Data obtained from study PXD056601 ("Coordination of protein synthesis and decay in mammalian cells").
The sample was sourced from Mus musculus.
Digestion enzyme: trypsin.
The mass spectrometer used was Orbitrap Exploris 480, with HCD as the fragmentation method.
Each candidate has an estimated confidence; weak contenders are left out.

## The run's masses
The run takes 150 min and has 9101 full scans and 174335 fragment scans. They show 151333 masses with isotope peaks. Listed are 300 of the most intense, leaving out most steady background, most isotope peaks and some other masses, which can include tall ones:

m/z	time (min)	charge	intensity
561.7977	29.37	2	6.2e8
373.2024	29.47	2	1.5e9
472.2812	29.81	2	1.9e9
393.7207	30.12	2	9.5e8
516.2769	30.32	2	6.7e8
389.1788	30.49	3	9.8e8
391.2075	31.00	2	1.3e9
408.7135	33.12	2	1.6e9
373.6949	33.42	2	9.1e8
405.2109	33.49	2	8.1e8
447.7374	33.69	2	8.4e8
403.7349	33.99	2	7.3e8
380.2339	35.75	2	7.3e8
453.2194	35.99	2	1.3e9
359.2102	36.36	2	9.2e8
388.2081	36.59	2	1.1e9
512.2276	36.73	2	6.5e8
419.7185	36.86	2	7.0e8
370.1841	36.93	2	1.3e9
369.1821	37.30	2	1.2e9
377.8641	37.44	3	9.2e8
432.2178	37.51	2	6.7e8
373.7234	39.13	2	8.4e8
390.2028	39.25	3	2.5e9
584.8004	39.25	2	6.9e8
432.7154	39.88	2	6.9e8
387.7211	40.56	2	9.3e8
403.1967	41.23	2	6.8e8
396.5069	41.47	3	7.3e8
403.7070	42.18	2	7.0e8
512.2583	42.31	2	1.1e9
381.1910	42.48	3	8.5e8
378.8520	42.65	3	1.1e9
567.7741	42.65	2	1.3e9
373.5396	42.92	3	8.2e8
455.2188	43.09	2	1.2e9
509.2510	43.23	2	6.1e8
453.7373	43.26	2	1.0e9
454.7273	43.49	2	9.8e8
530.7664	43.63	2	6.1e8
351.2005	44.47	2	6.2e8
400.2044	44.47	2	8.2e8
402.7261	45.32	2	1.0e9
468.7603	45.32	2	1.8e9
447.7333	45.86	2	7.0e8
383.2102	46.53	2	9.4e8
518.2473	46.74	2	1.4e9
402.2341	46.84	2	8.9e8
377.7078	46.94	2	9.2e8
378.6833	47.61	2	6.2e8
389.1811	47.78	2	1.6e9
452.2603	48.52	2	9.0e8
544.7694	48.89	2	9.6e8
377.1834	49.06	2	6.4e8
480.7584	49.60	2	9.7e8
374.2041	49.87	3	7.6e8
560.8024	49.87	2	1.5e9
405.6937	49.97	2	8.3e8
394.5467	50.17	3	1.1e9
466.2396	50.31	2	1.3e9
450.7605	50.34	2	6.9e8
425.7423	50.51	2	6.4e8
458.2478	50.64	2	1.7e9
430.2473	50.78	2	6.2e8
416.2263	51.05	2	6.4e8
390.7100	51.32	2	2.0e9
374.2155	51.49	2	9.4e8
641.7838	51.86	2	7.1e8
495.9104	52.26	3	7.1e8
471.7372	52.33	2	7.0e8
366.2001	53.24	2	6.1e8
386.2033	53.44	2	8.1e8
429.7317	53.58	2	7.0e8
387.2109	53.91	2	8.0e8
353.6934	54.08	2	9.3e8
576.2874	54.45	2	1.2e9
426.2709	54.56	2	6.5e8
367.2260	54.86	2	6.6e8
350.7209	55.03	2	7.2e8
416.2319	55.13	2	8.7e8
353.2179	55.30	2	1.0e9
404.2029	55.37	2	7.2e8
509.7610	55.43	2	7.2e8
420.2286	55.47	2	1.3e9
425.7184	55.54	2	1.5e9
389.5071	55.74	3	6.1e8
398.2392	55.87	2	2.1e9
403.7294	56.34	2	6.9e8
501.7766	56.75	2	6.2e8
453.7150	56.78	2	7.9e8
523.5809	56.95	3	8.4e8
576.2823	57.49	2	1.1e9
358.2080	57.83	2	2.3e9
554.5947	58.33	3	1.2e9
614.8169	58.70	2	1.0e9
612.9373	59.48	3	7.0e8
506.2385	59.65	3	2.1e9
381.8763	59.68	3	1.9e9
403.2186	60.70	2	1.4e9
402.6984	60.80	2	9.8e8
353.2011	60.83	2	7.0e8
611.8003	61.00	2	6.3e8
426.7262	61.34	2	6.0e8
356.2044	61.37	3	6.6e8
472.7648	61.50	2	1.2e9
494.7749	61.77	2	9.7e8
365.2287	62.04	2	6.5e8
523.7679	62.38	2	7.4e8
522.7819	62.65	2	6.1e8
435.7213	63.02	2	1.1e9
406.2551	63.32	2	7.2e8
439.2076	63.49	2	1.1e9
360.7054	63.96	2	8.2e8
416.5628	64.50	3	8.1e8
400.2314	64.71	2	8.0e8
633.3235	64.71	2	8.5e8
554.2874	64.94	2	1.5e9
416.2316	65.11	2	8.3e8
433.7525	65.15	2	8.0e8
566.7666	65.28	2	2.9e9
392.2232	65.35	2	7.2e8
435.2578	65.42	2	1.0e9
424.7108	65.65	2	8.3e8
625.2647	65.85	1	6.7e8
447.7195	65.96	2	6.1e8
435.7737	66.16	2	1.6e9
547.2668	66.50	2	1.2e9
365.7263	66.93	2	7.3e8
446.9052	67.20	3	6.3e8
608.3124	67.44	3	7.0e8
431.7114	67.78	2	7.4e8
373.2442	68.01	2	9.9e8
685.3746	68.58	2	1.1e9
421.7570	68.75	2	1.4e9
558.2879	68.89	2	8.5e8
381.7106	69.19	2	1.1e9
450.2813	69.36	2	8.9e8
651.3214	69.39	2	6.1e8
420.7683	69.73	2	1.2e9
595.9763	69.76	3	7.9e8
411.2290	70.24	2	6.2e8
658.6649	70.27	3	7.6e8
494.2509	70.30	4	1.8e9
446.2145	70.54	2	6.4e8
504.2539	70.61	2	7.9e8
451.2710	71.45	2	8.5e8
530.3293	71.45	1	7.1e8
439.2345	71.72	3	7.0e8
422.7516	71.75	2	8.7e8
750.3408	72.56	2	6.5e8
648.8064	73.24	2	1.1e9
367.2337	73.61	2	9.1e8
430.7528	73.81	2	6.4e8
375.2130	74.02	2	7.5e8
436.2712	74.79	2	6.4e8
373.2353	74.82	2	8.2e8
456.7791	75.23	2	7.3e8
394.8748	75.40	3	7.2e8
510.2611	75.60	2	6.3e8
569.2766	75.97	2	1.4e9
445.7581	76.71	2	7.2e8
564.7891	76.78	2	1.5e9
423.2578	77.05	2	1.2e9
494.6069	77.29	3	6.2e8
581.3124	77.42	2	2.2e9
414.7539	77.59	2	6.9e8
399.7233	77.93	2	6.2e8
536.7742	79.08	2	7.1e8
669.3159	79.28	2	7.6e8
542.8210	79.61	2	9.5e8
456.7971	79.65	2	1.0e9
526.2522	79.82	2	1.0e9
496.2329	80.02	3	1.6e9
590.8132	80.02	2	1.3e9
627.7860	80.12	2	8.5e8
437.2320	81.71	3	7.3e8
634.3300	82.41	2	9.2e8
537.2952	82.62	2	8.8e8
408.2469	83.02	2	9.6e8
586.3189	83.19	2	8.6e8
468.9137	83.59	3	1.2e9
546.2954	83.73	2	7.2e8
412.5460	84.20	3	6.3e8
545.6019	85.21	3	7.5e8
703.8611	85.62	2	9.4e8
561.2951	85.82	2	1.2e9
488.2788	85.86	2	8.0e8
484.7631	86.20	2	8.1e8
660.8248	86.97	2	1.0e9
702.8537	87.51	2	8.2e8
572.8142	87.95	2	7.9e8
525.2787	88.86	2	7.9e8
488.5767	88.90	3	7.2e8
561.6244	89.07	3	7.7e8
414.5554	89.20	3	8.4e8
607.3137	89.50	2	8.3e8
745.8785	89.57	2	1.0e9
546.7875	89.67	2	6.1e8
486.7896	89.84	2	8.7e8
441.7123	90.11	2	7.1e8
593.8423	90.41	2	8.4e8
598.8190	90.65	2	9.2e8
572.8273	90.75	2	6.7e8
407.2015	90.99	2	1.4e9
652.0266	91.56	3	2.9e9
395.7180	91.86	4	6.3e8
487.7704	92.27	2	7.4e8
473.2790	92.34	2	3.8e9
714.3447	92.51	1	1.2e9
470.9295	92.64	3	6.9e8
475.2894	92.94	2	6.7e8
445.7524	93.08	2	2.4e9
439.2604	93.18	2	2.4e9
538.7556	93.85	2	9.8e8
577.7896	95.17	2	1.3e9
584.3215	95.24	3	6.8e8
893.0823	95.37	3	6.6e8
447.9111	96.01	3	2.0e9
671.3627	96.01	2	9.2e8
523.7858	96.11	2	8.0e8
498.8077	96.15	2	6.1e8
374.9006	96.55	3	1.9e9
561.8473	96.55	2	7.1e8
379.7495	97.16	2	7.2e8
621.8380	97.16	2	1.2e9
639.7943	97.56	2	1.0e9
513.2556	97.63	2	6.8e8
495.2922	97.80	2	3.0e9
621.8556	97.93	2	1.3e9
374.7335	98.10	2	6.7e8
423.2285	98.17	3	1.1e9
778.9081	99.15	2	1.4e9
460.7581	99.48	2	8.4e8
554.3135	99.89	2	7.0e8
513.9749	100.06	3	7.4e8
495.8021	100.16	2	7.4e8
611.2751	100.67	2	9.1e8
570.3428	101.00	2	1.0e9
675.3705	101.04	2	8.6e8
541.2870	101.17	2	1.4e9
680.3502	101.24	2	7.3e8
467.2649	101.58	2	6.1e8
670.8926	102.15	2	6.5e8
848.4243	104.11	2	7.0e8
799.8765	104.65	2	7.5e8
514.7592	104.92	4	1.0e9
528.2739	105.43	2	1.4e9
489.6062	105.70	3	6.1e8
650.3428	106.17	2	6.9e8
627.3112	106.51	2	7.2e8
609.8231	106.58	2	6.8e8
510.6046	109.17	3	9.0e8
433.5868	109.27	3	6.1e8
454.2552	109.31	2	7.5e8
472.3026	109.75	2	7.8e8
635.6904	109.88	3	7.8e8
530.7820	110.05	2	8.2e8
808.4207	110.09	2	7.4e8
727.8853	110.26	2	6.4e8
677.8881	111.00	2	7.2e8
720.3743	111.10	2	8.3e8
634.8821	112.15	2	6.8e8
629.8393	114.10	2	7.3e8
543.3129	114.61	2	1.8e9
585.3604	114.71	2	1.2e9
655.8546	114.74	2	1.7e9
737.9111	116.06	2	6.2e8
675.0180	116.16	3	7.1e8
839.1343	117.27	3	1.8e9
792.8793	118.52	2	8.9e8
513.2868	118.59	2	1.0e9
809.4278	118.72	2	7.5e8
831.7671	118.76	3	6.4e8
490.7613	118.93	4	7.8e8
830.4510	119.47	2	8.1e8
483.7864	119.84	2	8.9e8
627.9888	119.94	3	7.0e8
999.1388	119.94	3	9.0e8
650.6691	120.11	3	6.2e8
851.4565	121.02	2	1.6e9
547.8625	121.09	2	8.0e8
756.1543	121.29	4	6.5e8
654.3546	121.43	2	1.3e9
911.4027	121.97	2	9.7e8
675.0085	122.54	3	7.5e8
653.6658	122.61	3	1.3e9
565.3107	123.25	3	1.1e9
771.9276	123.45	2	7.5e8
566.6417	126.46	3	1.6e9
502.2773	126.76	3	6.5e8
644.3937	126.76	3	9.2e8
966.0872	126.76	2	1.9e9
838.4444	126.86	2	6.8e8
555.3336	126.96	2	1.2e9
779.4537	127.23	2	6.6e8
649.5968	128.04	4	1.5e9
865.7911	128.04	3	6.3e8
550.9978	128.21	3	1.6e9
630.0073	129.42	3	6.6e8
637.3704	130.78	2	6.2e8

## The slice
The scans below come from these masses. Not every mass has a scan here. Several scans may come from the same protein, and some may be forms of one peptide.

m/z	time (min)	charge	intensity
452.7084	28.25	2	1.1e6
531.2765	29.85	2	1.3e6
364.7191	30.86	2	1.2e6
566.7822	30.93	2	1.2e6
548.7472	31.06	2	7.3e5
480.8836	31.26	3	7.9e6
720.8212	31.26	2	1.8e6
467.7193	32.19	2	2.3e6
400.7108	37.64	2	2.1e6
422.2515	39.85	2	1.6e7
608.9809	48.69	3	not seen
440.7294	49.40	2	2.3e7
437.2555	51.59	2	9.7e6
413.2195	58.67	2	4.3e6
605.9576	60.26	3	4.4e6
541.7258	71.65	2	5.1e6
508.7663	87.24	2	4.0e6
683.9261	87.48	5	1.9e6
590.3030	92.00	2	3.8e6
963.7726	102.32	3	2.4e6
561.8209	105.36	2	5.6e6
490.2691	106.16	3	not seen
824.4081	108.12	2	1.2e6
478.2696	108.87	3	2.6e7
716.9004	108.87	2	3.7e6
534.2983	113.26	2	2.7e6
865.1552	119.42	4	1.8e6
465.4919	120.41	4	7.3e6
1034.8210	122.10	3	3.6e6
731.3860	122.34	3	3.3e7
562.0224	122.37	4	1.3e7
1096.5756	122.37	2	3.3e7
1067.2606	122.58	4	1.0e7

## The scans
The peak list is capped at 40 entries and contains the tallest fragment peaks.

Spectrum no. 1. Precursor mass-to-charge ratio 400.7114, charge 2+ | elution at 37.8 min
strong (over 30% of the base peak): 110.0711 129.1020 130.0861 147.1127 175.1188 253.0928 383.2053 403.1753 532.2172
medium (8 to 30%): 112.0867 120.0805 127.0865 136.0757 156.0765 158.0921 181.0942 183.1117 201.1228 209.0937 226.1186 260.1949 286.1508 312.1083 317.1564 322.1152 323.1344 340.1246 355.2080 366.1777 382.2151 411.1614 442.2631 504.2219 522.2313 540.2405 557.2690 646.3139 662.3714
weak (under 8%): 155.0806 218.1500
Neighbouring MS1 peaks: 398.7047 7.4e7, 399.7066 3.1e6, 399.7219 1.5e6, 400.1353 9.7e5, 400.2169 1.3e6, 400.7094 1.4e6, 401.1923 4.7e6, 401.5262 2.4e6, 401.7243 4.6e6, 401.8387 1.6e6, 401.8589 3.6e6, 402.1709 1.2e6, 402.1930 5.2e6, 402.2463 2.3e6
Fragment matches:
ion	m/z
y1	147.1127
y2	260.1949
y1-H2O	129.1020
y1-NH3	130.0861
y4-H2O	442.2631
b2-H2O	209.0937
b3-H2O	323.1344
Top hit: EPNEALK - 35%; something else - 65%
Protein: Protein O-mannosyl-transferase TMTC3 (Tmtc3, Q8BRH0), if the peptide is right
Probable co-eluting peptide: RMDEISDHAK (3+), giving y2 218.1500, y3 355.2080, b3 403.1753, b4 532.2172, y5 557.2690

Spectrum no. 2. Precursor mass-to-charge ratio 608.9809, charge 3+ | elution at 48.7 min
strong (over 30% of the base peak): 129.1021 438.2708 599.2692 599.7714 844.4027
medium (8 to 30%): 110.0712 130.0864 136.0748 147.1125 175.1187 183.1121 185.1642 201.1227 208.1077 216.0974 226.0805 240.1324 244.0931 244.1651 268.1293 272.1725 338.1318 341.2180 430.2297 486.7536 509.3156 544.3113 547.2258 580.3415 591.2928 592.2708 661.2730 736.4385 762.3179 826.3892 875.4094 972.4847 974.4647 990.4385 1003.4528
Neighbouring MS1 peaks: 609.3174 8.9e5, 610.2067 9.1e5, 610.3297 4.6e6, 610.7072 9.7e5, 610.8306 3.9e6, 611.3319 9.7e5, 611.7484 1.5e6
Fragment matches:
ion	m/z
y1	147.1125
y2	244.1651
y3	341.2180
y4	438.2708
y6	580.3415
y8	736.4385
y1-H2O	129.1021
y1-NH3	130.0864
Top hit: LKSEGTSEQEGVAAPPPK - 90%
Protein: Phosphatidylinositol 3,4,5-trisphosphate 5-phosphatase 2 (Inppl1, Q6P549)

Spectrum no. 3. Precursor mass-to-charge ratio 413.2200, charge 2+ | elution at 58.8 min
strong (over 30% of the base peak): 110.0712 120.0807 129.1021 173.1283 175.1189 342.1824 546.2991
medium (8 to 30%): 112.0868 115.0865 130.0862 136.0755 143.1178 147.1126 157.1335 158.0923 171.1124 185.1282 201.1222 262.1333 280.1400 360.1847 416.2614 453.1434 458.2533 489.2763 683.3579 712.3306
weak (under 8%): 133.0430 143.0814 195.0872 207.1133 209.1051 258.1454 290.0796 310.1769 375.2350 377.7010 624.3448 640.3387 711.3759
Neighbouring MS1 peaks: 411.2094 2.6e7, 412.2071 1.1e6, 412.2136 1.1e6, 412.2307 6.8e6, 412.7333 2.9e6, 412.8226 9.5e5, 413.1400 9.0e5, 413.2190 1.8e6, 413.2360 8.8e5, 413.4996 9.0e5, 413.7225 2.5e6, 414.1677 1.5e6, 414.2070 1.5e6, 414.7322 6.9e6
Fragment matches:
ion	m/z
y1	175.1189
y6	683.3579
y6++	342.1824
y7++	377.7010
b2	143.0814
y1-NH3	158.0923
a2	115.0865
Imm-R-NH3	112.0868
Top hit: AAGAWPPR - 50%; something else - 50%
Protein: Serine/threonine-protein kinase Nek9 (Nek9, Q8K1R7), if the peptide is right

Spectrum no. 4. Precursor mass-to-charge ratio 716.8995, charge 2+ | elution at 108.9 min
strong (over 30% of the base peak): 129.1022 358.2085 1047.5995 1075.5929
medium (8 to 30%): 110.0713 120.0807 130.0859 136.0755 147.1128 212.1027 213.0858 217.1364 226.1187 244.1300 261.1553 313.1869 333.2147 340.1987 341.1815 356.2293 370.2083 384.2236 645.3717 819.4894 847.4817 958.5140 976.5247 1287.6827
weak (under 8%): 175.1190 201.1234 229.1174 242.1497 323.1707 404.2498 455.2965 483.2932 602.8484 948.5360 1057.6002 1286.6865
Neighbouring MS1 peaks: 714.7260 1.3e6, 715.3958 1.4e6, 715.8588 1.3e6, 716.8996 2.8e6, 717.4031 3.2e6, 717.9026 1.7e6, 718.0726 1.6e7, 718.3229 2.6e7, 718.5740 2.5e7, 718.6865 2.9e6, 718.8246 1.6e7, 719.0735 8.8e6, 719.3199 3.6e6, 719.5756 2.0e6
Fragment matches:
ion	m/z
y1	147.1128
y2	261.1553
y3	358.2085
y10++	602.8484
b2	229.1174
b5	645.3717
b8	976.5247
b9	1075.5929
b11	1286.6865
y1-H2O	129.1022
y1-NH3	130.0859
y2-NH3	244.1300
y3-H2O	340.1987
y3-NH3	341.1815
b8-H2O	958.5140
a2	201.1234
a8	948.5360
a9	1047.5995
int(PN)	212.1027
Imm-F	120.0807
b11 iso1	1287.6827
Top hit: LDFLRPFSVPNK - 99%
Protein: Proteasome subunit beta type-7 (Psmb7, P70195)

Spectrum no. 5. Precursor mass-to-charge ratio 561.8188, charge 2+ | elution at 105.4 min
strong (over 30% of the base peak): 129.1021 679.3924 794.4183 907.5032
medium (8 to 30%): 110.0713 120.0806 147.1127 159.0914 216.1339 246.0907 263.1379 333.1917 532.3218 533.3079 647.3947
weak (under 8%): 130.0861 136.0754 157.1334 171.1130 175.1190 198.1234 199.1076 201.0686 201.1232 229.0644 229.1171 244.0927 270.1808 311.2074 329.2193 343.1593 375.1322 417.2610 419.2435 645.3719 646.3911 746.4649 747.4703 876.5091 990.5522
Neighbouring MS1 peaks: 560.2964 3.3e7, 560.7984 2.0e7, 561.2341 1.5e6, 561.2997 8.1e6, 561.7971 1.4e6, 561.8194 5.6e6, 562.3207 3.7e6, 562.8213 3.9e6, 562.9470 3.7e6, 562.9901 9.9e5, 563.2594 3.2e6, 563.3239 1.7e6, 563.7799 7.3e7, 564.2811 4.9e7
Fragment matches:
ion	m/z
y2	263.1379
y3	419.2435
y4	532.3218
y5	679.3924
y6	794.4183
y7	907.5032
b2	216.1339
b3	329.2193
b2-H2O	198.1234
b2-NH3	199.1076
b3-H2O	311.2074
int(LD-CO)	201.1232
int(LD)	229.1171
int(FLR)	417.2610
Imm-F	120.0806
Top hit: SKLDFLRPF - 99%
Protein: Proteasome subunit beta type-7 (Psmb7, P70195)

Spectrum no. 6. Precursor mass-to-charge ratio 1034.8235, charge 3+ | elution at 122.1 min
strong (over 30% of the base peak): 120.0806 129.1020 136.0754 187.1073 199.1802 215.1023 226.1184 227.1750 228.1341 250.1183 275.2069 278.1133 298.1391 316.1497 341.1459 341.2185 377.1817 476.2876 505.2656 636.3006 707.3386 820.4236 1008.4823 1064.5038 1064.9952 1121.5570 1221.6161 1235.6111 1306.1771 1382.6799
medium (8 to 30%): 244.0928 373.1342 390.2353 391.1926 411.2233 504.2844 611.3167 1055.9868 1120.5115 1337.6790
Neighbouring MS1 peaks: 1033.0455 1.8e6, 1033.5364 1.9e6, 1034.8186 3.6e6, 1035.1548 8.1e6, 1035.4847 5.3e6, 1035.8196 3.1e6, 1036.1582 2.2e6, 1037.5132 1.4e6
Fragment matches:
ion	m/z
y2	275.2069
y3	390.2353
y4	505.2656
y5	636.3006
y6	707.3386
y7	820.4236
y9	1008.4823
y10	1121.5570
y11	1235.6111
y12	1382.6799
y19++	1064.5038
b2	227.1750
b3	341.2185
b4	504.2844
y1-H2O	129.1020
y3-NH3++	187.1073
y19-NH3++	1055.9868
y20-NH3++	1120.5115
a2	199.1802
a4	476.2876
int(PQ)	226.1184
int(LN)	228.1341
int(NE)	244.0928
int(NY-CO)	250.1183
int(NY)	278.1133
int(PQD)	341.1459
int(NEE)	373.1342
int(NYV)	377.1817
Imm-F	120.0806
Imm-Y	136.0754
Top hit: LLNYVNEEPQDANGYFNLGMLAMDDKK - 99%
Protein: Protein O-mannosyl-transferase TMTC3 (Tmtc3, Q8BRH0)

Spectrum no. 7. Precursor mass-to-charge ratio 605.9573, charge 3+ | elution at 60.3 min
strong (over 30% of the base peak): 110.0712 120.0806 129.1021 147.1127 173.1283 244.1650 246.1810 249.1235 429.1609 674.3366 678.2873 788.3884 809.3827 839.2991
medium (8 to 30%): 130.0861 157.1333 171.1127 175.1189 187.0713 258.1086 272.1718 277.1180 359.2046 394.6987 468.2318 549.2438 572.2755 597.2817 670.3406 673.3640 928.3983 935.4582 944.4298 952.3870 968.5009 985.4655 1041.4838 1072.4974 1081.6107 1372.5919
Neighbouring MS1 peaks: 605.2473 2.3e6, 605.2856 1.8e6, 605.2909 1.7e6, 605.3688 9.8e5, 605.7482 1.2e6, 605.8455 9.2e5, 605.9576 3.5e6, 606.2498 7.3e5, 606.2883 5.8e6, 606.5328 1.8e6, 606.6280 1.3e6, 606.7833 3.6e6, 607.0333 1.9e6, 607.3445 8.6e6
Fragment matches:
ion	m/z
y1	147.1127
y2	246.1810
y6	674.3366
y14++	809.3827
y15+++	572.2755
y1-H2O	129.1021
y1-NH3	130.0861
a2	171.1127
Top hit: TPGTEEREEIPSEDVK - 90%
Protein: Protein O-mannosyl-transferase TMTC3 (Tmtc3, Q8BRH0)

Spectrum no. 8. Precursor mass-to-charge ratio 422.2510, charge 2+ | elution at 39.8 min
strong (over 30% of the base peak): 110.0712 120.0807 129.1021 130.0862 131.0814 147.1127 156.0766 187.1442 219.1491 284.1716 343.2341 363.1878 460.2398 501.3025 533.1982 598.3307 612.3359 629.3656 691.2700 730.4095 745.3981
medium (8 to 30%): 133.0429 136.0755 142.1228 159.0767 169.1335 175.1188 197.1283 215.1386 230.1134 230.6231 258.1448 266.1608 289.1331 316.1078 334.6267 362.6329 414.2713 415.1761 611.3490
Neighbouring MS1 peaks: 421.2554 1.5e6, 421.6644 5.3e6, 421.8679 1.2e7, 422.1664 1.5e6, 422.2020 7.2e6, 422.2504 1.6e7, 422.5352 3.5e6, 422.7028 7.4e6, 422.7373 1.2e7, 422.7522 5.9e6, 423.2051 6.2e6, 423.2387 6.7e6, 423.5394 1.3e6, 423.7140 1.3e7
Fragment matches:
ion	m/z
y1	147.1127
y3	343.2341
y4	414.2713
y5	501.3025
y6	629.3656
y7	730.4095
b2	215.1386
y1-H2O	129.1021
y1-NH3	130.0862
y6-H2O	611.3490
y6-NH3	612.3359
b2-H2O	197.1283
a2	187.1442
Top hit: ITQSAPVK - 99%
Protein: Transcriptional coactivator YAP1 (Yap1, P46938)

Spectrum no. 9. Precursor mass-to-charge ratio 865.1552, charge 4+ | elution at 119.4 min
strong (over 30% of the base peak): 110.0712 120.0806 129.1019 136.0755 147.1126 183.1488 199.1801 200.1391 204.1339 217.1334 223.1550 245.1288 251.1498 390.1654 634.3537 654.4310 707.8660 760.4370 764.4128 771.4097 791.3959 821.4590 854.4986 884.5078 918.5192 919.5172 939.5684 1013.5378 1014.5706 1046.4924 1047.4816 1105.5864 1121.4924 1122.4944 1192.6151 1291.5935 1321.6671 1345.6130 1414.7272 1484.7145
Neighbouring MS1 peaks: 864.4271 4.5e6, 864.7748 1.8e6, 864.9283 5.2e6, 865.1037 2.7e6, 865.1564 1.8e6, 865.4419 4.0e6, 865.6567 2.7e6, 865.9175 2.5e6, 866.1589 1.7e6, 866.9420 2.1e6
Fragment matches:
ion	m/z
y6	634.3537
y7	771.4097
y8	884.5078
y9	1013.5378
y13	1414.7272
y13++	707.8660
y14++	764.4128
Imm-H	110.0712
Imm-Y	136.0755
Top hit: IYC[+57.0215]C[+57.0215]GAGTAADTDMTTQLISSNLELHSLTTGR - 60%; something else - 40%
Protein: Proteasome subunit beta type-7 (Psmb7, P70195), if the peptide is right

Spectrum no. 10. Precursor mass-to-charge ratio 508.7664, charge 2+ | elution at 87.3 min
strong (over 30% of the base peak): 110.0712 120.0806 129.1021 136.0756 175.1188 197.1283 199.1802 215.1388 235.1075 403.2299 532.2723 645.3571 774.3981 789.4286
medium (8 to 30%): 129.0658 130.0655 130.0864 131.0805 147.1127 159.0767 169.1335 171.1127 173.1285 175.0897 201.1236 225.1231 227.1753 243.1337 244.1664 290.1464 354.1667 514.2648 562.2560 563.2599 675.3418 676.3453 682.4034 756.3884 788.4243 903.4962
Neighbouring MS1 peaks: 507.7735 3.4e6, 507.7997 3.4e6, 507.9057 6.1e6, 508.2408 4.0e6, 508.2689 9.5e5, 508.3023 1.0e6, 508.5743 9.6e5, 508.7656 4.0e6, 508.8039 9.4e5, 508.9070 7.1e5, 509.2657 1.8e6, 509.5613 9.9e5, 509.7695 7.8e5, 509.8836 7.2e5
Fragment matches:
ion	m/z
y1	175.1188
y2	290.1464
y3	403.2299
y4	532.2723
y5	645.3571
y6	774.3981
b2	243.1337
y4-H2O	514.2648
y6-H2O	756.3884
b2-H2O	225.1231
b3-H2O	354.1667
a2	215.1388
Top hit: ELELELDR - 99%
Protein: Protein HEXIM1 (Hexim1, Q8R409)

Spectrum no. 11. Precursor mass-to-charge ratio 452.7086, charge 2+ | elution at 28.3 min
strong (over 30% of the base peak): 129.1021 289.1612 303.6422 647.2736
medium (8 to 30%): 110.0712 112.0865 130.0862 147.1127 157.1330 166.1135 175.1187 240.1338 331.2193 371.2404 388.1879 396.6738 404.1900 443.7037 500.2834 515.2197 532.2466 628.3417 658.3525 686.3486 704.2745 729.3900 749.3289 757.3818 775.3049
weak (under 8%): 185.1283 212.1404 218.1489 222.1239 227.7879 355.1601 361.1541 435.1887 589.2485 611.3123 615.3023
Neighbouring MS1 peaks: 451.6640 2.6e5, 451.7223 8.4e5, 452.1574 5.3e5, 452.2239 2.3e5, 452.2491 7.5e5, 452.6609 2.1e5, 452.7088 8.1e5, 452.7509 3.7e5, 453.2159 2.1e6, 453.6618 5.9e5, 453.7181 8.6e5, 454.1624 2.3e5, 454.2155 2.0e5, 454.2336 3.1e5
Fragment matches:
ion	m/z
y1	175.1187
y2	289.1612
y4	532.2466
y5	647.2736
y4-NH3	515.2197
b2-H2O	240.1338
b3-H2O	355.1601
parent-H2O++	443.7037
Imm-R-NH3	112.0865
Top hit: KEDENNR - 95%
Protein: Protein HEXIM1 (Hexim1, Q8R409)

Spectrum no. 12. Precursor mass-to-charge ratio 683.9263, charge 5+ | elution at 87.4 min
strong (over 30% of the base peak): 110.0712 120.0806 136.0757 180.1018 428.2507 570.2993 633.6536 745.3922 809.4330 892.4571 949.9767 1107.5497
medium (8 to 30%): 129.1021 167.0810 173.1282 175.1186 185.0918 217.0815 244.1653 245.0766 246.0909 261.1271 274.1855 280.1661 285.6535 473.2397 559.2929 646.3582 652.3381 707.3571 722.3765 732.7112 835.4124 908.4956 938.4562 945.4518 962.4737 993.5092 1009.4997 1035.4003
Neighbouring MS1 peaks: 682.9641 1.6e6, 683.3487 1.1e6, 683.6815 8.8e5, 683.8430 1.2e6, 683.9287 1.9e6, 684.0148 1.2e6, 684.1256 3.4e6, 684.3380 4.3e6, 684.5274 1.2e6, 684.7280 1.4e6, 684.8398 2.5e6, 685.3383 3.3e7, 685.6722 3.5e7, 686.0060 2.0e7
Fragment matches:
ion	m/z
y1	175.1186
y5	570.2993
y5++	285.6535
y6	707.3571
y7	835.4124
y17++	949.9767
y17+++	633.6536
y20+++	732.7112
b2	245.0766
b8	1035.4003
a2	217.0815
int(PS-H2O)	167.0810
int(PS)	185.0918
Imm-H	110.0712
Imm-F	120.0806
Imm-Y	136.0757
Top hit: DEYVHDFEGQPSLPTEGHSIQTIQHPPSNR - 90%
Protein: Mothers against decapentaplegic homolog 4 (Smad4, P97471)
Probable co-eluting peptide: IM[+15.9949]NTFSVMPSPK (2+), giving y2 244.1653, b2 261.1271, y4 428.2507, y5 559.2929, y7 745.3922, y8 892.4571, y9 993.5092, y10 1107.5497

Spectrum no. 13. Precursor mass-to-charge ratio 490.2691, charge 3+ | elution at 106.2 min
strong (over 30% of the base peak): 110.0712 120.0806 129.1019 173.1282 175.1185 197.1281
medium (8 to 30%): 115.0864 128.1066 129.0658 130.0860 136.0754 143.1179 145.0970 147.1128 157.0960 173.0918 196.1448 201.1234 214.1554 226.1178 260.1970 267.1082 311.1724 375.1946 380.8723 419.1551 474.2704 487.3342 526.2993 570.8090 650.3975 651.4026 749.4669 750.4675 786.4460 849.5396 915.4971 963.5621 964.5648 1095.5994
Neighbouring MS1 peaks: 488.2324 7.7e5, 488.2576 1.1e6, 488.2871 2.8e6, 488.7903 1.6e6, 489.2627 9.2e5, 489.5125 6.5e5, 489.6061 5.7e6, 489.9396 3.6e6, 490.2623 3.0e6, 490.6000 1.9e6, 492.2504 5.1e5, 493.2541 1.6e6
Fragment matches:
ion	m/z
y1	147.1128
y2	260.1970
y4	526.2993
y6	786.4460
y7	915.4971
y9++	570.8090
y9+++	380.8723
y1-H2O	129.1019
y1-NH3	130.0860
b3-H2O	311.1724
a2	214.1554
Imm-H	110.0712
Imm-F	120.0806
Top hit: QISPQEFLHELK - 90%
Protein: Protein diaphanous homolog 3 (Diaph3, Q9Z207)
Probable co-eluting peptide: TVTAMDVVYALKR (3+), giving y1 175.1185, b2 201.1234, y4 487.3342, y5 650.3975, y6 749.4669, y8 963.5621

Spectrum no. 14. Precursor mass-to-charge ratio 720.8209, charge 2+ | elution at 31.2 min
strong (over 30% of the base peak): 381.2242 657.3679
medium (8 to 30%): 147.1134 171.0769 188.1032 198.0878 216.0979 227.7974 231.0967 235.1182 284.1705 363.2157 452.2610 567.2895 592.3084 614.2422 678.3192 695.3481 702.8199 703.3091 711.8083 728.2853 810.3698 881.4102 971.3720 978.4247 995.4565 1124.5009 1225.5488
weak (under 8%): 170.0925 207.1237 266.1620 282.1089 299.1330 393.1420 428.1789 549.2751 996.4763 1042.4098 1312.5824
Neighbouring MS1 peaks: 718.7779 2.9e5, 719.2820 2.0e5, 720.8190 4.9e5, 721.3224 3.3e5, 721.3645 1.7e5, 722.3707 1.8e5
Fragment matches:
ion	m/z
y1	147.1134
y2	284.1705
y3	381.2242
y4	452.2610
y5	567.2895
y6	695.3481
y7	810.3698
y8	881.4102
y9	995.4565
y10	1124.5009
y11	1225.5488
y12	1312.5824
b2	216.0979
y2-H2O	266.1620
y3-H2O	363.2157
y5-H2O	549.2751
y6-NH3	678.3192
y9-NH3	978.4247
b2-H2O	198.0878
b3-H2O	299.1330
b4-H2O	428.1789
b6-NH3	614.2422
b7-H2O	728.2853
b9-H2O	971.3720
b10-H2O	1042.4098
a2	188.1032
parent-H2O++	711.8083
int(PH-CO)	207.1237
int(TE)	231.0967
int(PH)	235.1182
Top hit: QSTENADQDAPHK - 99%
Protein: Protein O-mannosyl-transferase TMTC3 (Tmtc3, Q8BRH0)

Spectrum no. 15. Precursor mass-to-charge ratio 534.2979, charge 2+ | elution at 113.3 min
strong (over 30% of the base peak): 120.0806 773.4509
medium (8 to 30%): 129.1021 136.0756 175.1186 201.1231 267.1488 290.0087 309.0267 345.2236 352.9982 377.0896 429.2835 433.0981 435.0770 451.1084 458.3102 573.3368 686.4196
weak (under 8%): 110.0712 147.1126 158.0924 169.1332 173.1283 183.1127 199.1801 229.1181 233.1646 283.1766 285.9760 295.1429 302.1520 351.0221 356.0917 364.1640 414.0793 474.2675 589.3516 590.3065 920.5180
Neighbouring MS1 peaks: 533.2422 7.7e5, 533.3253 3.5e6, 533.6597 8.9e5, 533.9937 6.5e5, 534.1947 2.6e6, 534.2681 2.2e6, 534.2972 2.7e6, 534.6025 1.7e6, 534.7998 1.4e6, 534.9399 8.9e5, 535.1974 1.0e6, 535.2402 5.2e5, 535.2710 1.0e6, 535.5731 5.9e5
Fragment matches:
ion	m/z
y1	175.1186
y3	345.2236
y4	474.2675
y5	573.3368
y6	686.4196
y7	773.4509
y8	920.5180
b2	295.1429
y1-NH3	158.0924
b3-H2O	364.1640
a2	267.1488
int(SI-CO)	173.1283
int(SI-H2O)	183.1127
int(SI)	201.1231
int(VE)	229.1181
Imm-F	120.0806
Top hit: FFSIVEGLR - 99%
Protein: Protein diaphanous homolog 3 (Diaph3, Q9Z207)

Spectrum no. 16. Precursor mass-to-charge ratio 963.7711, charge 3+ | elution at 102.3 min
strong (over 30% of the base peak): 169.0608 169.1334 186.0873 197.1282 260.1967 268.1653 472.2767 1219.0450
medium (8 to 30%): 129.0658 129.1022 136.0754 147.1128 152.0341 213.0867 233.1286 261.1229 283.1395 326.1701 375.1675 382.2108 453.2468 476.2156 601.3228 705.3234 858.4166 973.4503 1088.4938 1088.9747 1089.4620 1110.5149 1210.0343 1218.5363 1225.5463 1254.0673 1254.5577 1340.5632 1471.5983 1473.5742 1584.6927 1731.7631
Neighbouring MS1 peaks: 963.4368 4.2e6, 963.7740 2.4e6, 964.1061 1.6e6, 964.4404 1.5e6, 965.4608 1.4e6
Fragment matches:
ion	m/z
y1	147.1128
y2	260.1967
y4	472.2767
y5	601.3228
y7	858.4166
y8	973.4503
y9	1110.5149
y10	1225.5463
y11	1340.5632
y12	1471.5983
y13	1584.6927
y14	1731.7631
y18++	1088.4938
y20++	1218.5363
y21++	1254.0673
b2	186.0873
b3	283.1395
b4	382.2108
b5	453.2468
y1-H2O	129.1022
y20-NH3++	1210.0343
b2-NH3	169.0608
int(PV-CO)	169.1334
int(PV)	197.1282
int(PD)	213.0867
int(PY-CO)	233.1286
int(PY)	261.1229
int(PVA)	268.1653
int(PDL)	326.1701
int(PYN)	375.1675
int(PYNT)	476.2156
int(PYNTTQ)	705.3234
Imm-Y	136.0754
y20++ iso1	1219.0450
Top hit: GQPVAPYNTTQFLMDDHDQEEPDLK isolated at M+1 - 45%; GQPVAPYN[+0.9840]TTQFLMDDHDQEEPDLK - 25%; GQPVAPYNTTQ[+0.9840]FLMDDHDQEEPDLK - 15%
Protein: Protein HEXIM1 (Hexim1, Q8R409)

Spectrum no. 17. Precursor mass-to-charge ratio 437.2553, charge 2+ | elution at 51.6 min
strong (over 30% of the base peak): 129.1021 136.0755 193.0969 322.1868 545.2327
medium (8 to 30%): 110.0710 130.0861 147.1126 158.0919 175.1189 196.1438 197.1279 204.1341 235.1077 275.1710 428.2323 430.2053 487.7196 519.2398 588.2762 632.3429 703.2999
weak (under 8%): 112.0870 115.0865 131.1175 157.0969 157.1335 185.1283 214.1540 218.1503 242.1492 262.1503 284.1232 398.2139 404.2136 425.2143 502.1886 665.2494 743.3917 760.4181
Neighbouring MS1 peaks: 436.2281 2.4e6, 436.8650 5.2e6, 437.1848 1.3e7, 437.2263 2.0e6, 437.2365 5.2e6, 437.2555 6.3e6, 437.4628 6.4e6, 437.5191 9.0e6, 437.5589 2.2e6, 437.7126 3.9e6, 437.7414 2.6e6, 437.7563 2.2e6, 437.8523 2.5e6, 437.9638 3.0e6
Fragment matches:
ion	m/z
y1	147.1126
y2	218.1503
y7	760.4181
b2	242.1492
y1-H2O	129.1021
y1-NH3	130.0861
y7-NH3	743.3917
a2	214.1540
Top hit: IQATEIAK - 85%; something else - 15%
Protein: DnaJ homolog subfamily C member 25 (Dnajc25, A2ALW5)

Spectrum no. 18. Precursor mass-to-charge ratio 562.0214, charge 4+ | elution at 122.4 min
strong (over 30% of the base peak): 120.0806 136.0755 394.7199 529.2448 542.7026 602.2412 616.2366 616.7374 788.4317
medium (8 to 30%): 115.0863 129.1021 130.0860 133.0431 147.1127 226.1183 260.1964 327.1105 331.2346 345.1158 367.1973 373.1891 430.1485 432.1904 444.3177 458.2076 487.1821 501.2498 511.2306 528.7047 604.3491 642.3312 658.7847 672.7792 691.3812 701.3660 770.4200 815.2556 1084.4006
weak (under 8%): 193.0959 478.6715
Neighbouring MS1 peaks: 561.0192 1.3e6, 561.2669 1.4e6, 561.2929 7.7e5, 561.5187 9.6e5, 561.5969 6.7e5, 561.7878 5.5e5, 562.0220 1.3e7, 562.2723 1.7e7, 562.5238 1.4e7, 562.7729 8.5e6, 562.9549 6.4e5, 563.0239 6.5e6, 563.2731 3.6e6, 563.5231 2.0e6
Fragment matches:
ion	m/z
y1	147.1127
y2	260.1964
y3	331.2346
y4	444.3177
y5	604.3491
y6	691.3812
y7	788.4317
y7++	394.7199
y1-H2O	129.1021
y1-NH3	130.0860
y7-H2O	770.4200
int(PQ)	226.1183
int(PQF)	373.1891
int(SC[+57.0215]IA)	432.1904
int(IPSC[+57.0215])	458.2076
int(PSC[+57.0215]IA)	529.2448
int(PSC[+57.0215]IAI)	642.3312
Imm-F	120.0806
Imm-C(cam)	133.0431
Imm-Y	136.0755
Top hit: LGYAGNTEPQFIIPSC[+57.0215]IAIK, carrying an iron(III) ion in place of three protons (+52.911 Da) at an undetermined site - 40%; something else - 60%
Protein: Actin-related protein 3 (Actr3, Q99JY9), if the peptide is right

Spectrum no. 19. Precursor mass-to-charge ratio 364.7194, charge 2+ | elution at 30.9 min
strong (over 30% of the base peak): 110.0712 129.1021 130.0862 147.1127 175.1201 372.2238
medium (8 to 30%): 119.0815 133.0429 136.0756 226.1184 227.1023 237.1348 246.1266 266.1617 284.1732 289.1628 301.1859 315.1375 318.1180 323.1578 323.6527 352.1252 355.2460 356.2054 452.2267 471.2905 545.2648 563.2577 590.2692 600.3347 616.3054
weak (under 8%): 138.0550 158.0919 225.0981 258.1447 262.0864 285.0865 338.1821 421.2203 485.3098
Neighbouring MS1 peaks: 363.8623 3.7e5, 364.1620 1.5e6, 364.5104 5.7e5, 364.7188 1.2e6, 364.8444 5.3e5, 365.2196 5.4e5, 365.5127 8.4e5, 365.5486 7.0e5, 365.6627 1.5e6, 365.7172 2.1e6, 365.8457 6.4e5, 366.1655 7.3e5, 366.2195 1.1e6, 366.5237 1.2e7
Fragment matches:
ion	m/z
y1	147.1127
y4	372.2238
y5	485.3098
y6	600.3347
y1-H2O	129.1021
y1-NH3	130.0862
y3-NH3	258.1447
b2-H2O	226.1184
b2-NH3	227.1023
parent-NH3++	356.2054
Top hit: KDIPGAK - 99%
Protein: Protein O-mannosyl-transferase TMTC3 (Tmtc3, Q8BRH0)

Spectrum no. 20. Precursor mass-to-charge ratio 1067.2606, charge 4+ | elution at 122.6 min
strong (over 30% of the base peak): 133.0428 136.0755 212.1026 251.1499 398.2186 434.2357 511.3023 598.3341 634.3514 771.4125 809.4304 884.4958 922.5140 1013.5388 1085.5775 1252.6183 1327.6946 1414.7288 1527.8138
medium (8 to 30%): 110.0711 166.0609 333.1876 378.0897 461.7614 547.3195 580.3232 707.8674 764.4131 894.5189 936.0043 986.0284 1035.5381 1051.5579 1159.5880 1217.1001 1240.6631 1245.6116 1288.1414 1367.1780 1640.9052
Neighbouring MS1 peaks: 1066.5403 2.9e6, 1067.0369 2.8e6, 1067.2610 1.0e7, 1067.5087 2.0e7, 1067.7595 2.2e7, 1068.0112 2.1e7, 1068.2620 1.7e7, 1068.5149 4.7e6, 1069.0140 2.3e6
Fragment matches:
ion	m/z
y3	333.1876
y4	434.2357
y5	547.3195
y6	634.3514
y7	771.4125
y8	884.4958
y9	1013.5388
y11	1240.6631
y12	1327.6946
y13	1414.7288
y13++	707.8674
y14	1527.8138
y14++	764.4131
y15	1640.9052
y18++	986.0284
y19++	1051.5579
y21++	1159.5880
y22++	1217.1001
y23++	1252.6183
y24++	1288.1414
y26++	1367.1780
b2	251.1499
b3	398.2186
b4	511.3023
b5	598.3341
b7	809.4304
b8	922.5140
b8++	461.7614
b9	1085.5775
b10	1245.6116
b5-H2O	580.3232
a8	894.5189
int(PN)	212.1026
int(C[+57.0215]C[+57.0215]G)	378.0897
Imm-H	110.0711
Imm-C(cam)	133.0428
Imm-Y	136.0755
Top hit: IHFISPNIYC[+57.0215]C[+57.0215]GAGTAADTDMTTQLISSNLELHSLTTGR - 99%
Protein: Proteasome subunit beta type-7 (Psmb7, P70195)

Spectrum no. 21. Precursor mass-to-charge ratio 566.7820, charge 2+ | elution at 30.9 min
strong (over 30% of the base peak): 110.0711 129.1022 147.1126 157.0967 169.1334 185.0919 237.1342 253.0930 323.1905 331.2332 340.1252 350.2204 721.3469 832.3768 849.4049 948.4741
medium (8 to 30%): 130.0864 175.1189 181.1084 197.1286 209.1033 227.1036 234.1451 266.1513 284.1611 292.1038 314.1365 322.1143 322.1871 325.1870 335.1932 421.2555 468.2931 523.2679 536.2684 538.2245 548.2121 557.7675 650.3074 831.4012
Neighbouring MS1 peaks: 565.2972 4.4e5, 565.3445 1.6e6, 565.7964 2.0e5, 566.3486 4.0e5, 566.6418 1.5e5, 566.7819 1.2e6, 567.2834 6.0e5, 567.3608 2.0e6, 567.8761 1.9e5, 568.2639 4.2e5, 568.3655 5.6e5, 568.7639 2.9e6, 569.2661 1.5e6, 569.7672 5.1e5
Fragment matches:
ion	m/z
y1	147.1126
y2	234.1451
y3	335.1932
y5	536.2684
y6	650.3074
y7	721.3469
y8	849.4049
y9	948.4741
y10++	523.2679
b2	185.0919
b3	284.1611
y1-H2O	129.1022
y1-NH3	130.0864
y8-H2O	831.4012
y8-NH3	832.3768
b3-H2O	266.1513
a2	157.0967
int(PV-CO)	169.1334
int(PV)	197.1286
int(PVQ)	325.1870
Top hit: SPVQANNSTSK - 99%
Protein: MHC class II regulatory factor RFX1 (Rfx1, P48377)

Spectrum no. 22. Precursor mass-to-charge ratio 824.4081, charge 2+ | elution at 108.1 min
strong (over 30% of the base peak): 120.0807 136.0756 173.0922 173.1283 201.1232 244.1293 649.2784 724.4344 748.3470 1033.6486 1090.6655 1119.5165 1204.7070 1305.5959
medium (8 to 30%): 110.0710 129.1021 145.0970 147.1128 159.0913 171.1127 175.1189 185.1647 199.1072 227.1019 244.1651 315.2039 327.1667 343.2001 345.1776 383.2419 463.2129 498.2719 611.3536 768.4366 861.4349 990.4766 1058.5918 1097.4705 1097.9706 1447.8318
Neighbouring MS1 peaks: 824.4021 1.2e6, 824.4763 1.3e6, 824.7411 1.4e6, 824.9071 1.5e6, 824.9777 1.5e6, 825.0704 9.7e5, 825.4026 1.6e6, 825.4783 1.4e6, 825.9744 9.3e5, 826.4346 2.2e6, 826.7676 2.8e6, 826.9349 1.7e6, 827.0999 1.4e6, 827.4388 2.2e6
Fragment matches:
ion	m/z
y1	147.1128
y2	244.1651
b2	171.1127
y1-H2O	129.1021
Imm-F	120.0807
Top hit: LGADEDSFVILDEPK - 60%; KEFLDDLFSFMQK - 5%; something else - 35%
The evidence is split between these peptides.
Protein: Claspin (Clspn, Q80YR7), if the peptide is right

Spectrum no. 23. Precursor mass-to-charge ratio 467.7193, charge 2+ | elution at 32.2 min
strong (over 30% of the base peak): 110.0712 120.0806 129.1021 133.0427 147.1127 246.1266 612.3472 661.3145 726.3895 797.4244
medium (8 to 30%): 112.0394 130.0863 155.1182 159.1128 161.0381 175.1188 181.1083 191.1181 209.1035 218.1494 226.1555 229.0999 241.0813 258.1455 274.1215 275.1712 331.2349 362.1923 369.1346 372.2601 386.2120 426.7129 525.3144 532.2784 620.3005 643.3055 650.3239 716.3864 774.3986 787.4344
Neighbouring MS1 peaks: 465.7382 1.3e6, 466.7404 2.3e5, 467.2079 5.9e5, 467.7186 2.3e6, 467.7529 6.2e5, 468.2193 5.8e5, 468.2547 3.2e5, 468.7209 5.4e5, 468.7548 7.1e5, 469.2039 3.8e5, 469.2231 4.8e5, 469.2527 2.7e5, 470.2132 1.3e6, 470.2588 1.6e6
Fragment matches:
ion	m/z
y1	147.1127
y2	275.1712
y5	661.3145
y6	774.3986
b2	274.1215
y1-H2O	129.1021
y1-NH3	130.0863
y2-NH3	258.1455
y5-H2O	643.3055
a1	133.0427
a2	246.1266
Top hit: C[+57.0215]LEEQQK - 99%
Protein: Serine/threonine-protein kinase Nek9 (Nek9, Q8K1R7)

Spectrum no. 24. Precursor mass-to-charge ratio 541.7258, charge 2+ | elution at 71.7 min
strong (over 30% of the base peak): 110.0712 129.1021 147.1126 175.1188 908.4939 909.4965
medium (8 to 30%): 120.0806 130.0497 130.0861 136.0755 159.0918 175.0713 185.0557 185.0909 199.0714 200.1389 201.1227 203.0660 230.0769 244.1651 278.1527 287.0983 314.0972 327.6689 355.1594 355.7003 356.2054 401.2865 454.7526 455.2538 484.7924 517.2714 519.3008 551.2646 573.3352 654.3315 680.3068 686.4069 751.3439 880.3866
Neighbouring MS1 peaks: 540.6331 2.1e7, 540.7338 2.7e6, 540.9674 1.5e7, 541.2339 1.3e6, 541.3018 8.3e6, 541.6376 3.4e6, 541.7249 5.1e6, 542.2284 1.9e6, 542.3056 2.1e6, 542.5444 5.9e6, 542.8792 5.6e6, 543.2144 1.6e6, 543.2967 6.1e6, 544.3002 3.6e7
Fragment matches:
ion	m/z
y1	147.1126
y2	278.1527
y4	551.2646
y5	680.3068
y6	751.3439
y7	880.3866
b2	203.0660
y1-H2O	129.1021
y1-NH3	130.0861
b2-H2O	185.0557
b3-H2O	314.0972
a2	175.0713
Imm-W	159.0918
Top hit: DSEAESWMK - 99%
Protein: Protein O-mannosyl-transferase TMTC3 (Tmtc3, Q8BRH0)
Probable co-eluting peptide: DNGLLAKPTHGDIIR (3+), giving y1 175.1188, b2 230.0769, b3 287.0983, y3 401.2865, y5 573.3352, y8 908.4939

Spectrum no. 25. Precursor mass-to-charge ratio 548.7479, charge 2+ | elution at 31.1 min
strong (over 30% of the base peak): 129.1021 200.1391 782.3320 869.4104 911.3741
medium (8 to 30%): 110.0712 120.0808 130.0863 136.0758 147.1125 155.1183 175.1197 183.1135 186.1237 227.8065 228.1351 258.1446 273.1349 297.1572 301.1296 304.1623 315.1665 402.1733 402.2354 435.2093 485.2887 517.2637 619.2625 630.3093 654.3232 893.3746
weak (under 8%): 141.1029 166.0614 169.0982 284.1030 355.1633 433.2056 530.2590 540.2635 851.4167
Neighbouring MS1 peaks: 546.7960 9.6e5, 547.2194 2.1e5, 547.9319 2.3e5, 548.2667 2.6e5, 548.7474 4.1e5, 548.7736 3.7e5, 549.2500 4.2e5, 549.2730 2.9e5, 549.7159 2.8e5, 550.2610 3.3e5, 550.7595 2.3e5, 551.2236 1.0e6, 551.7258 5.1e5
Fragment matches:
ion	m/z
y1	175.1197
y2	304.1623
y3	433.2056
y5	619.2625
y6	782.3320
y7	911.3741
b2	186.1237
b3	315.1665
y5-H2O++	301.1296
b2-NH3	169.0982
b3-H2O	297.1572
Imm-Y	136.0758
Top hit: GKEYGEEER - 99%
Protein: DnaJ homolog subfamily C member 25 (Dnajc25, A2ALW5)

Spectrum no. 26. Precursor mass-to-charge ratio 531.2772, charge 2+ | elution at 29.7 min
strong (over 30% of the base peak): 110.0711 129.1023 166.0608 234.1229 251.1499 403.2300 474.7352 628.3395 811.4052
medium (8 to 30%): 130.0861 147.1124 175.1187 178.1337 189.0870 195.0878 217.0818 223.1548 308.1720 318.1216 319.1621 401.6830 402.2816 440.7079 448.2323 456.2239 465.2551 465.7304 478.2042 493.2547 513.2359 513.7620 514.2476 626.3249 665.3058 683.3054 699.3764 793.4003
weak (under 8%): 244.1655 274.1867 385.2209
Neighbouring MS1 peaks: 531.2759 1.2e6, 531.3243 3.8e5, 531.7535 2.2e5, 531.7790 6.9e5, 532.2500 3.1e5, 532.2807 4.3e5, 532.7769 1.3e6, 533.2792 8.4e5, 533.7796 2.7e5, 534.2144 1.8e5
Fragment matches:
ion	m/z
y1	147.1124
y3	319.1621
y4	456.2239
y5	513.2359
y6	626.3249
y8	811.4052
y9++	474.7352
b2	251.1499
b3	308.1720
y1-H2O	129.1023
y1-NH3	130.0861
y8-H2O	793.4003
y9-H2O++	465.7304
a2	223.1548
int(HG)	195.0878
Imm-H	110.0711
Top hit: LHGQLGHGDK - 99%
Protein: Serine/threonine-protein kinase Nek9 (Nek9, Q8K1R7)

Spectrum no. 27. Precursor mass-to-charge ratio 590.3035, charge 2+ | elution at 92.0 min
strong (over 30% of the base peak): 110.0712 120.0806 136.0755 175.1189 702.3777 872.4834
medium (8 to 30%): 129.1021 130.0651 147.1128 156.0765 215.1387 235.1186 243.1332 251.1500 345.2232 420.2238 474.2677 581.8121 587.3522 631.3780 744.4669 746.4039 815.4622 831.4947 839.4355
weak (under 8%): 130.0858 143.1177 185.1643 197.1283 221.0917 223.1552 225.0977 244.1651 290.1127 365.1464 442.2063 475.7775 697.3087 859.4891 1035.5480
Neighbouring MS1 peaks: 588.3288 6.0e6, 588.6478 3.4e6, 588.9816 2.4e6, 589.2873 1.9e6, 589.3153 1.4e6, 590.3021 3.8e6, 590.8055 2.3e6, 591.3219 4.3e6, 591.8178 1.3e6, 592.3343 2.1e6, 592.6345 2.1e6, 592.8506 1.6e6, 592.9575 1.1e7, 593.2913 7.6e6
Fragment matches:
ion	m/z
y1	175.1189
y3	345.2232
y4	474.2677
y5	587.3522
y6	702.3777
y7	815.4622
y8	872.4834
y9	1035.5480
b4	365.1464
b3-H2O	290.1127
int(LE-CO)	215.1387
int(YG)	221.0917
int(LE)	243.1332
Imm-Y	136.0755
Top hit: GSYGLDLEAVR - 99%
Protein: Phosphatidylinositol 3,4,5-trisphosphate 5-phosphatase 2 (Inppl1, Q6P549)

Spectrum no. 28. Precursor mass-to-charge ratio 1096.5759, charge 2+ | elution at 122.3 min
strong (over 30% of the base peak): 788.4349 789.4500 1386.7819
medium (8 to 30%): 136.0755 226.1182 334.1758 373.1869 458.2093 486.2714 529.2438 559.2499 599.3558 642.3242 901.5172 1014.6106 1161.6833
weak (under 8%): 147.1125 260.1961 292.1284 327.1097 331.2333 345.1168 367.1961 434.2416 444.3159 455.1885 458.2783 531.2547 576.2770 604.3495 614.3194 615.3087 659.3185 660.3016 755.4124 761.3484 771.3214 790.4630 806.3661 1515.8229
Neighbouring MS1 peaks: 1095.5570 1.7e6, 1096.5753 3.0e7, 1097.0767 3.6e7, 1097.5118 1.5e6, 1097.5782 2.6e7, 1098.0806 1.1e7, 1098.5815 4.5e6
Fragment matches:
ion	m/z
y1	147.1125
y2	260.1961
y3	331.2333
y4	444.3159
y5	604.3495
y7	788.4349
y8	901.5172
y12	1386.7819
y13	1515.8229
b3	334.1758
b6	576.2770
b8	806.3661
b6-NH3	559.2499
b7-H2O	659.3185
b7-NH3	660.3016
int(PQ)	226.1182
int(GYA)	292.1284
int(PQF)	373.1869
int(IPSC[+57.0215])	458.2093
int(PQFI)	486.2714
int(PSC[+57.0215]IA)	529.2438
int(PQFII)	599.3558
int(PSC[+57.0215]IAI)	642.3242
Imm-Y	136.0755
Top hit: LGYAGNTEPQFIIPSC[+57.0215]IAIK - 99%
Protein: Actin-related protein 3 (Actr3, Q99JY9)

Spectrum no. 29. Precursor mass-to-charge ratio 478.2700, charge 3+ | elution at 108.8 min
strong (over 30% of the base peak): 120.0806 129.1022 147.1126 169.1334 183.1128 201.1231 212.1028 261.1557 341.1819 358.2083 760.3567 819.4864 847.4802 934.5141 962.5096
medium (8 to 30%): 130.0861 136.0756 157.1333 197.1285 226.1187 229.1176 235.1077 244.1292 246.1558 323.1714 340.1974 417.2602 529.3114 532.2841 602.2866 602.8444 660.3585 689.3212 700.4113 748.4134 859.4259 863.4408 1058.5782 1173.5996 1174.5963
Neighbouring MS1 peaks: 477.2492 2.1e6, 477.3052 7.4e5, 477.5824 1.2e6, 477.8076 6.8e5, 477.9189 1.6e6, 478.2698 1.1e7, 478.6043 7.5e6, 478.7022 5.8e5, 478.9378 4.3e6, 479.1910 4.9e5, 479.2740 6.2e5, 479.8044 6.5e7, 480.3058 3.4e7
Same neutral mass as scan 4, at another charge and at about the same time. Recurring here: that scan's b2, y1, y2, y3 and y10++.
Fragment matches:
ion	m/z
y1	147.1126
y2	261.1557
y3	358.2083
y9++	529.3114
y10++	602.8444
y11++	660.3585
b2	229.1176
y1-H2O	129.1022
y1-NH3	130.0861
y2-NH3	244.1292
y3-H2O	340.1974
y3-NH3	341.1819
a2	201.1231
int(FLR)	417.2602
int(DFLR)	532.2841
Imm-F	120.0806
Top hit: LDFLRPFSVPNK - 99%
Protein: Proteasome subunit beta type-7 (Psmb7, P70195)

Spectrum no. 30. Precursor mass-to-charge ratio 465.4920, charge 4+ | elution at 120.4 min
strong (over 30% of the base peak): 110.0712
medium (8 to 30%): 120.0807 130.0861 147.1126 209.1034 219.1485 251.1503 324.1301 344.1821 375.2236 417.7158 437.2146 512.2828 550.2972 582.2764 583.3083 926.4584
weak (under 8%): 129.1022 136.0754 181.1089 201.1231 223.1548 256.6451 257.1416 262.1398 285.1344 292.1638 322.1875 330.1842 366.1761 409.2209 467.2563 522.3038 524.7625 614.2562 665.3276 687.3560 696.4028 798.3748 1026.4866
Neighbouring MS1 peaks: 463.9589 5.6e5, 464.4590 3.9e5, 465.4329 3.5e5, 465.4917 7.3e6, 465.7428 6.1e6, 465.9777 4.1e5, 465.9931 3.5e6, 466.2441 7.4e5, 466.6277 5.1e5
Fragment matches:
ion	m/z
y1	147.1126
y2	262.1398
y3	375.2236
y4	512.2828
y4++	256.6451
y5++	292.1638
y6	696.4028
y8	926.4584
b2	209.1034
b3	324.1301
b4	437.2146
b5	550.2972
b6	687.3560
b6++	344.1821
b7++	417.7158
b9++	524.7625
b10++	582.2764
y1-H2O	129.1022
y1-NH3	130.0861
b12-H2O++	665.3276
a2	181.1089
a4	409.2209
a5	522.3038
int(LH-CO)	223.1548
int(LH)	251.1503
int(HF-CO)	257.1416
int(HF)	285.1344
int(LAH)	322.1875
int(HLD)	366.1761
Imm-H	110.0712
Imm-F	120.0807
Top hit: HADILHFVDDLAHLDK - 99%
Protein: Protein diaphanous homolog 3 (Diaph3, Q9Z207)

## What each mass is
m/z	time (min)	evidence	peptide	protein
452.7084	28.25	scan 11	KEDENNR	Hexim1
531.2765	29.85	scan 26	LHGQLGHGDK	Nek9
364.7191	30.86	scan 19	KDIPGAK	Tmtc3
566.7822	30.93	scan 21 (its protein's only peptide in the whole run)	SPVQANNSTSK	Rfx1 (rests on one peptide)
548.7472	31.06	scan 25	GKEYGEEER	Dnajc25
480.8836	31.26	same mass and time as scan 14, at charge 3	QSTENADQDAPHK	Tmtc3
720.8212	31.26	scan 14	QSTENADQDAPHK	Tmtc3
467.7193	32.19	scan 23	C[+57.0215]LEEQQK	Nek9
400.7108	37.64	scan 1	EPNEALK (only a guess)	Tmtc3, if the peptide is right
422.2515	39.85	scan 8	ITQSAPVK	Yap1
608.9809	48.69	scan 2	LKSEGTSEQEGVAAPPPK	Inppl1
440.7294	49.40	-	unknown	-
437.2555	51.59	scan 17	IQATEIAK	Dnajc25
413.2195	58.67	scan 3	AAGAWPPR (only a guess)	Nek9, if the peptide is right
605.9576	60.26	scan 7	TPGTEEREEIPSEDVK	Tmtc3
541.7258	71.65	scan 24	DSEAESWMK	Tmtc3
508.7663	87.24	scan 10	ELELELDR	Hexim1
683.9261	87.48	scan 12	DEYVHDFEGQPSLPTEGHSIQTIQHPPSNR	Smad4
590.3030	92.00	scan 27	GSYGLDLEAVR	Inppl1
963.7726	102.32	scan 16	GQPVAPYNTTQFLMDDHDQEEPDLK isolated at M+1 (modification uncertain)	Hexim1
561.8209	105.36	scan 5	SKLDFLRPF	Psmb7
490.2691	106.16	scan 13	QISPQEFLHELK	Diaph3
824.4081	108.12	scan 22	LGADEDSFVILDEPK (uncertain)	Clspn, if the peptide is right
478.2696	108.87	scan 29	LDFLRPFSVPNK	Psmb7
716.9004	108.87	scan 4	LDFLRPFSVPNK	Psmb7
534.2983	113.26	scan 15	FFSIVEGLR	Diaph3
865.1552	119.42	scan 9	IYC[+57.0215]C[+57.0215]GAGTAADTDMTTQLISSNLELHSLTTGR (uncertain)	Psmb7, if the peptide is right
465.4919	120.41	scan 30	HADILHFVDDLAHLDK	Diaph3
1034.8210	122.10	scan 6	LLNYVNEEPQDANGYFNLGMLAMDDKK	Tmtc3
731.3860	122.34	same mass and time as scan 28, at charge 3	LGYAGNTEPQFIIPSC[+57.0215]IAIK	Actr3
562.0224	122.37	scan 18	LGYAGNTEPQFIIPSC[+57.0215]IAIK with an iron(III) ion in place of three protons (+52.911 Da); the site is not settled (only a guess)	Actr3, if the peptide is right
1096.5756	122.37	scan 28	LGYAGNTEPQFIIPSC[+57.0215]IAIK	Actr3
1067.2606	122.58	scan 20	IHFISPNIYC[+57.0215]C[+57.0215]GAGTAADTDMTTQLISSNLELHSLTTGR	Psmb7

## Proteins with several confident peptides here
- Scans 2 and 27: 2 peptides of Phosphatidylinositol 3,4,5-trisphosphate 5-phosphatase 2 (Inppl1, Q6P549). These scans cover residues 188-198 and 962-979 of its 1257 residues.
- Scans 4, 5, 20 and 29: 3 peptides of Proteasome subunit beta type-7 (Psmb7, P70195). These scans cover residues 77-115 and 224-237 of its 277 residues. Scan 9 may belong here too.
- Scans 6, 7, 14, 19 and 24: 5 peptides of Protein O-mannosyl-transferase TMTC3 (Tmtc3, Q8BRH0). These scans cover residues 662-697, 756-762, 839-854 and 879-891 of its 920 residues. Scan 1 may belong here too.
- Scans 10, 11 and 16: 3 peptides of Protein HEXIM1 (Hexim1, Q8R409). These scans cover residues 194-218, 298-304 and 321-328 of its 356 residues.
- Scans 13, 15 and 30: 3 peptides of Protein diaphanous homolog 3 (Diaph3, Q9Z207). These scans cover residues 152-163, 302-310 and 873-888 of its 1171 residues.
- Scans 17 and 25: 2 peptides of DnaJ homolog subfamily C member 25 (Dnajc25, A2ALW5). These scans cover residues 183-190 and 271-279 of its 357 residues.
- Scans 23 and 26: 2 peptides of Serine/threonine-protein kinase Nek9 (Nek9, Q8K1R7). These scans cover residues 402-411 and 914-920 of its 984 residues. Scan 3 may belong here too.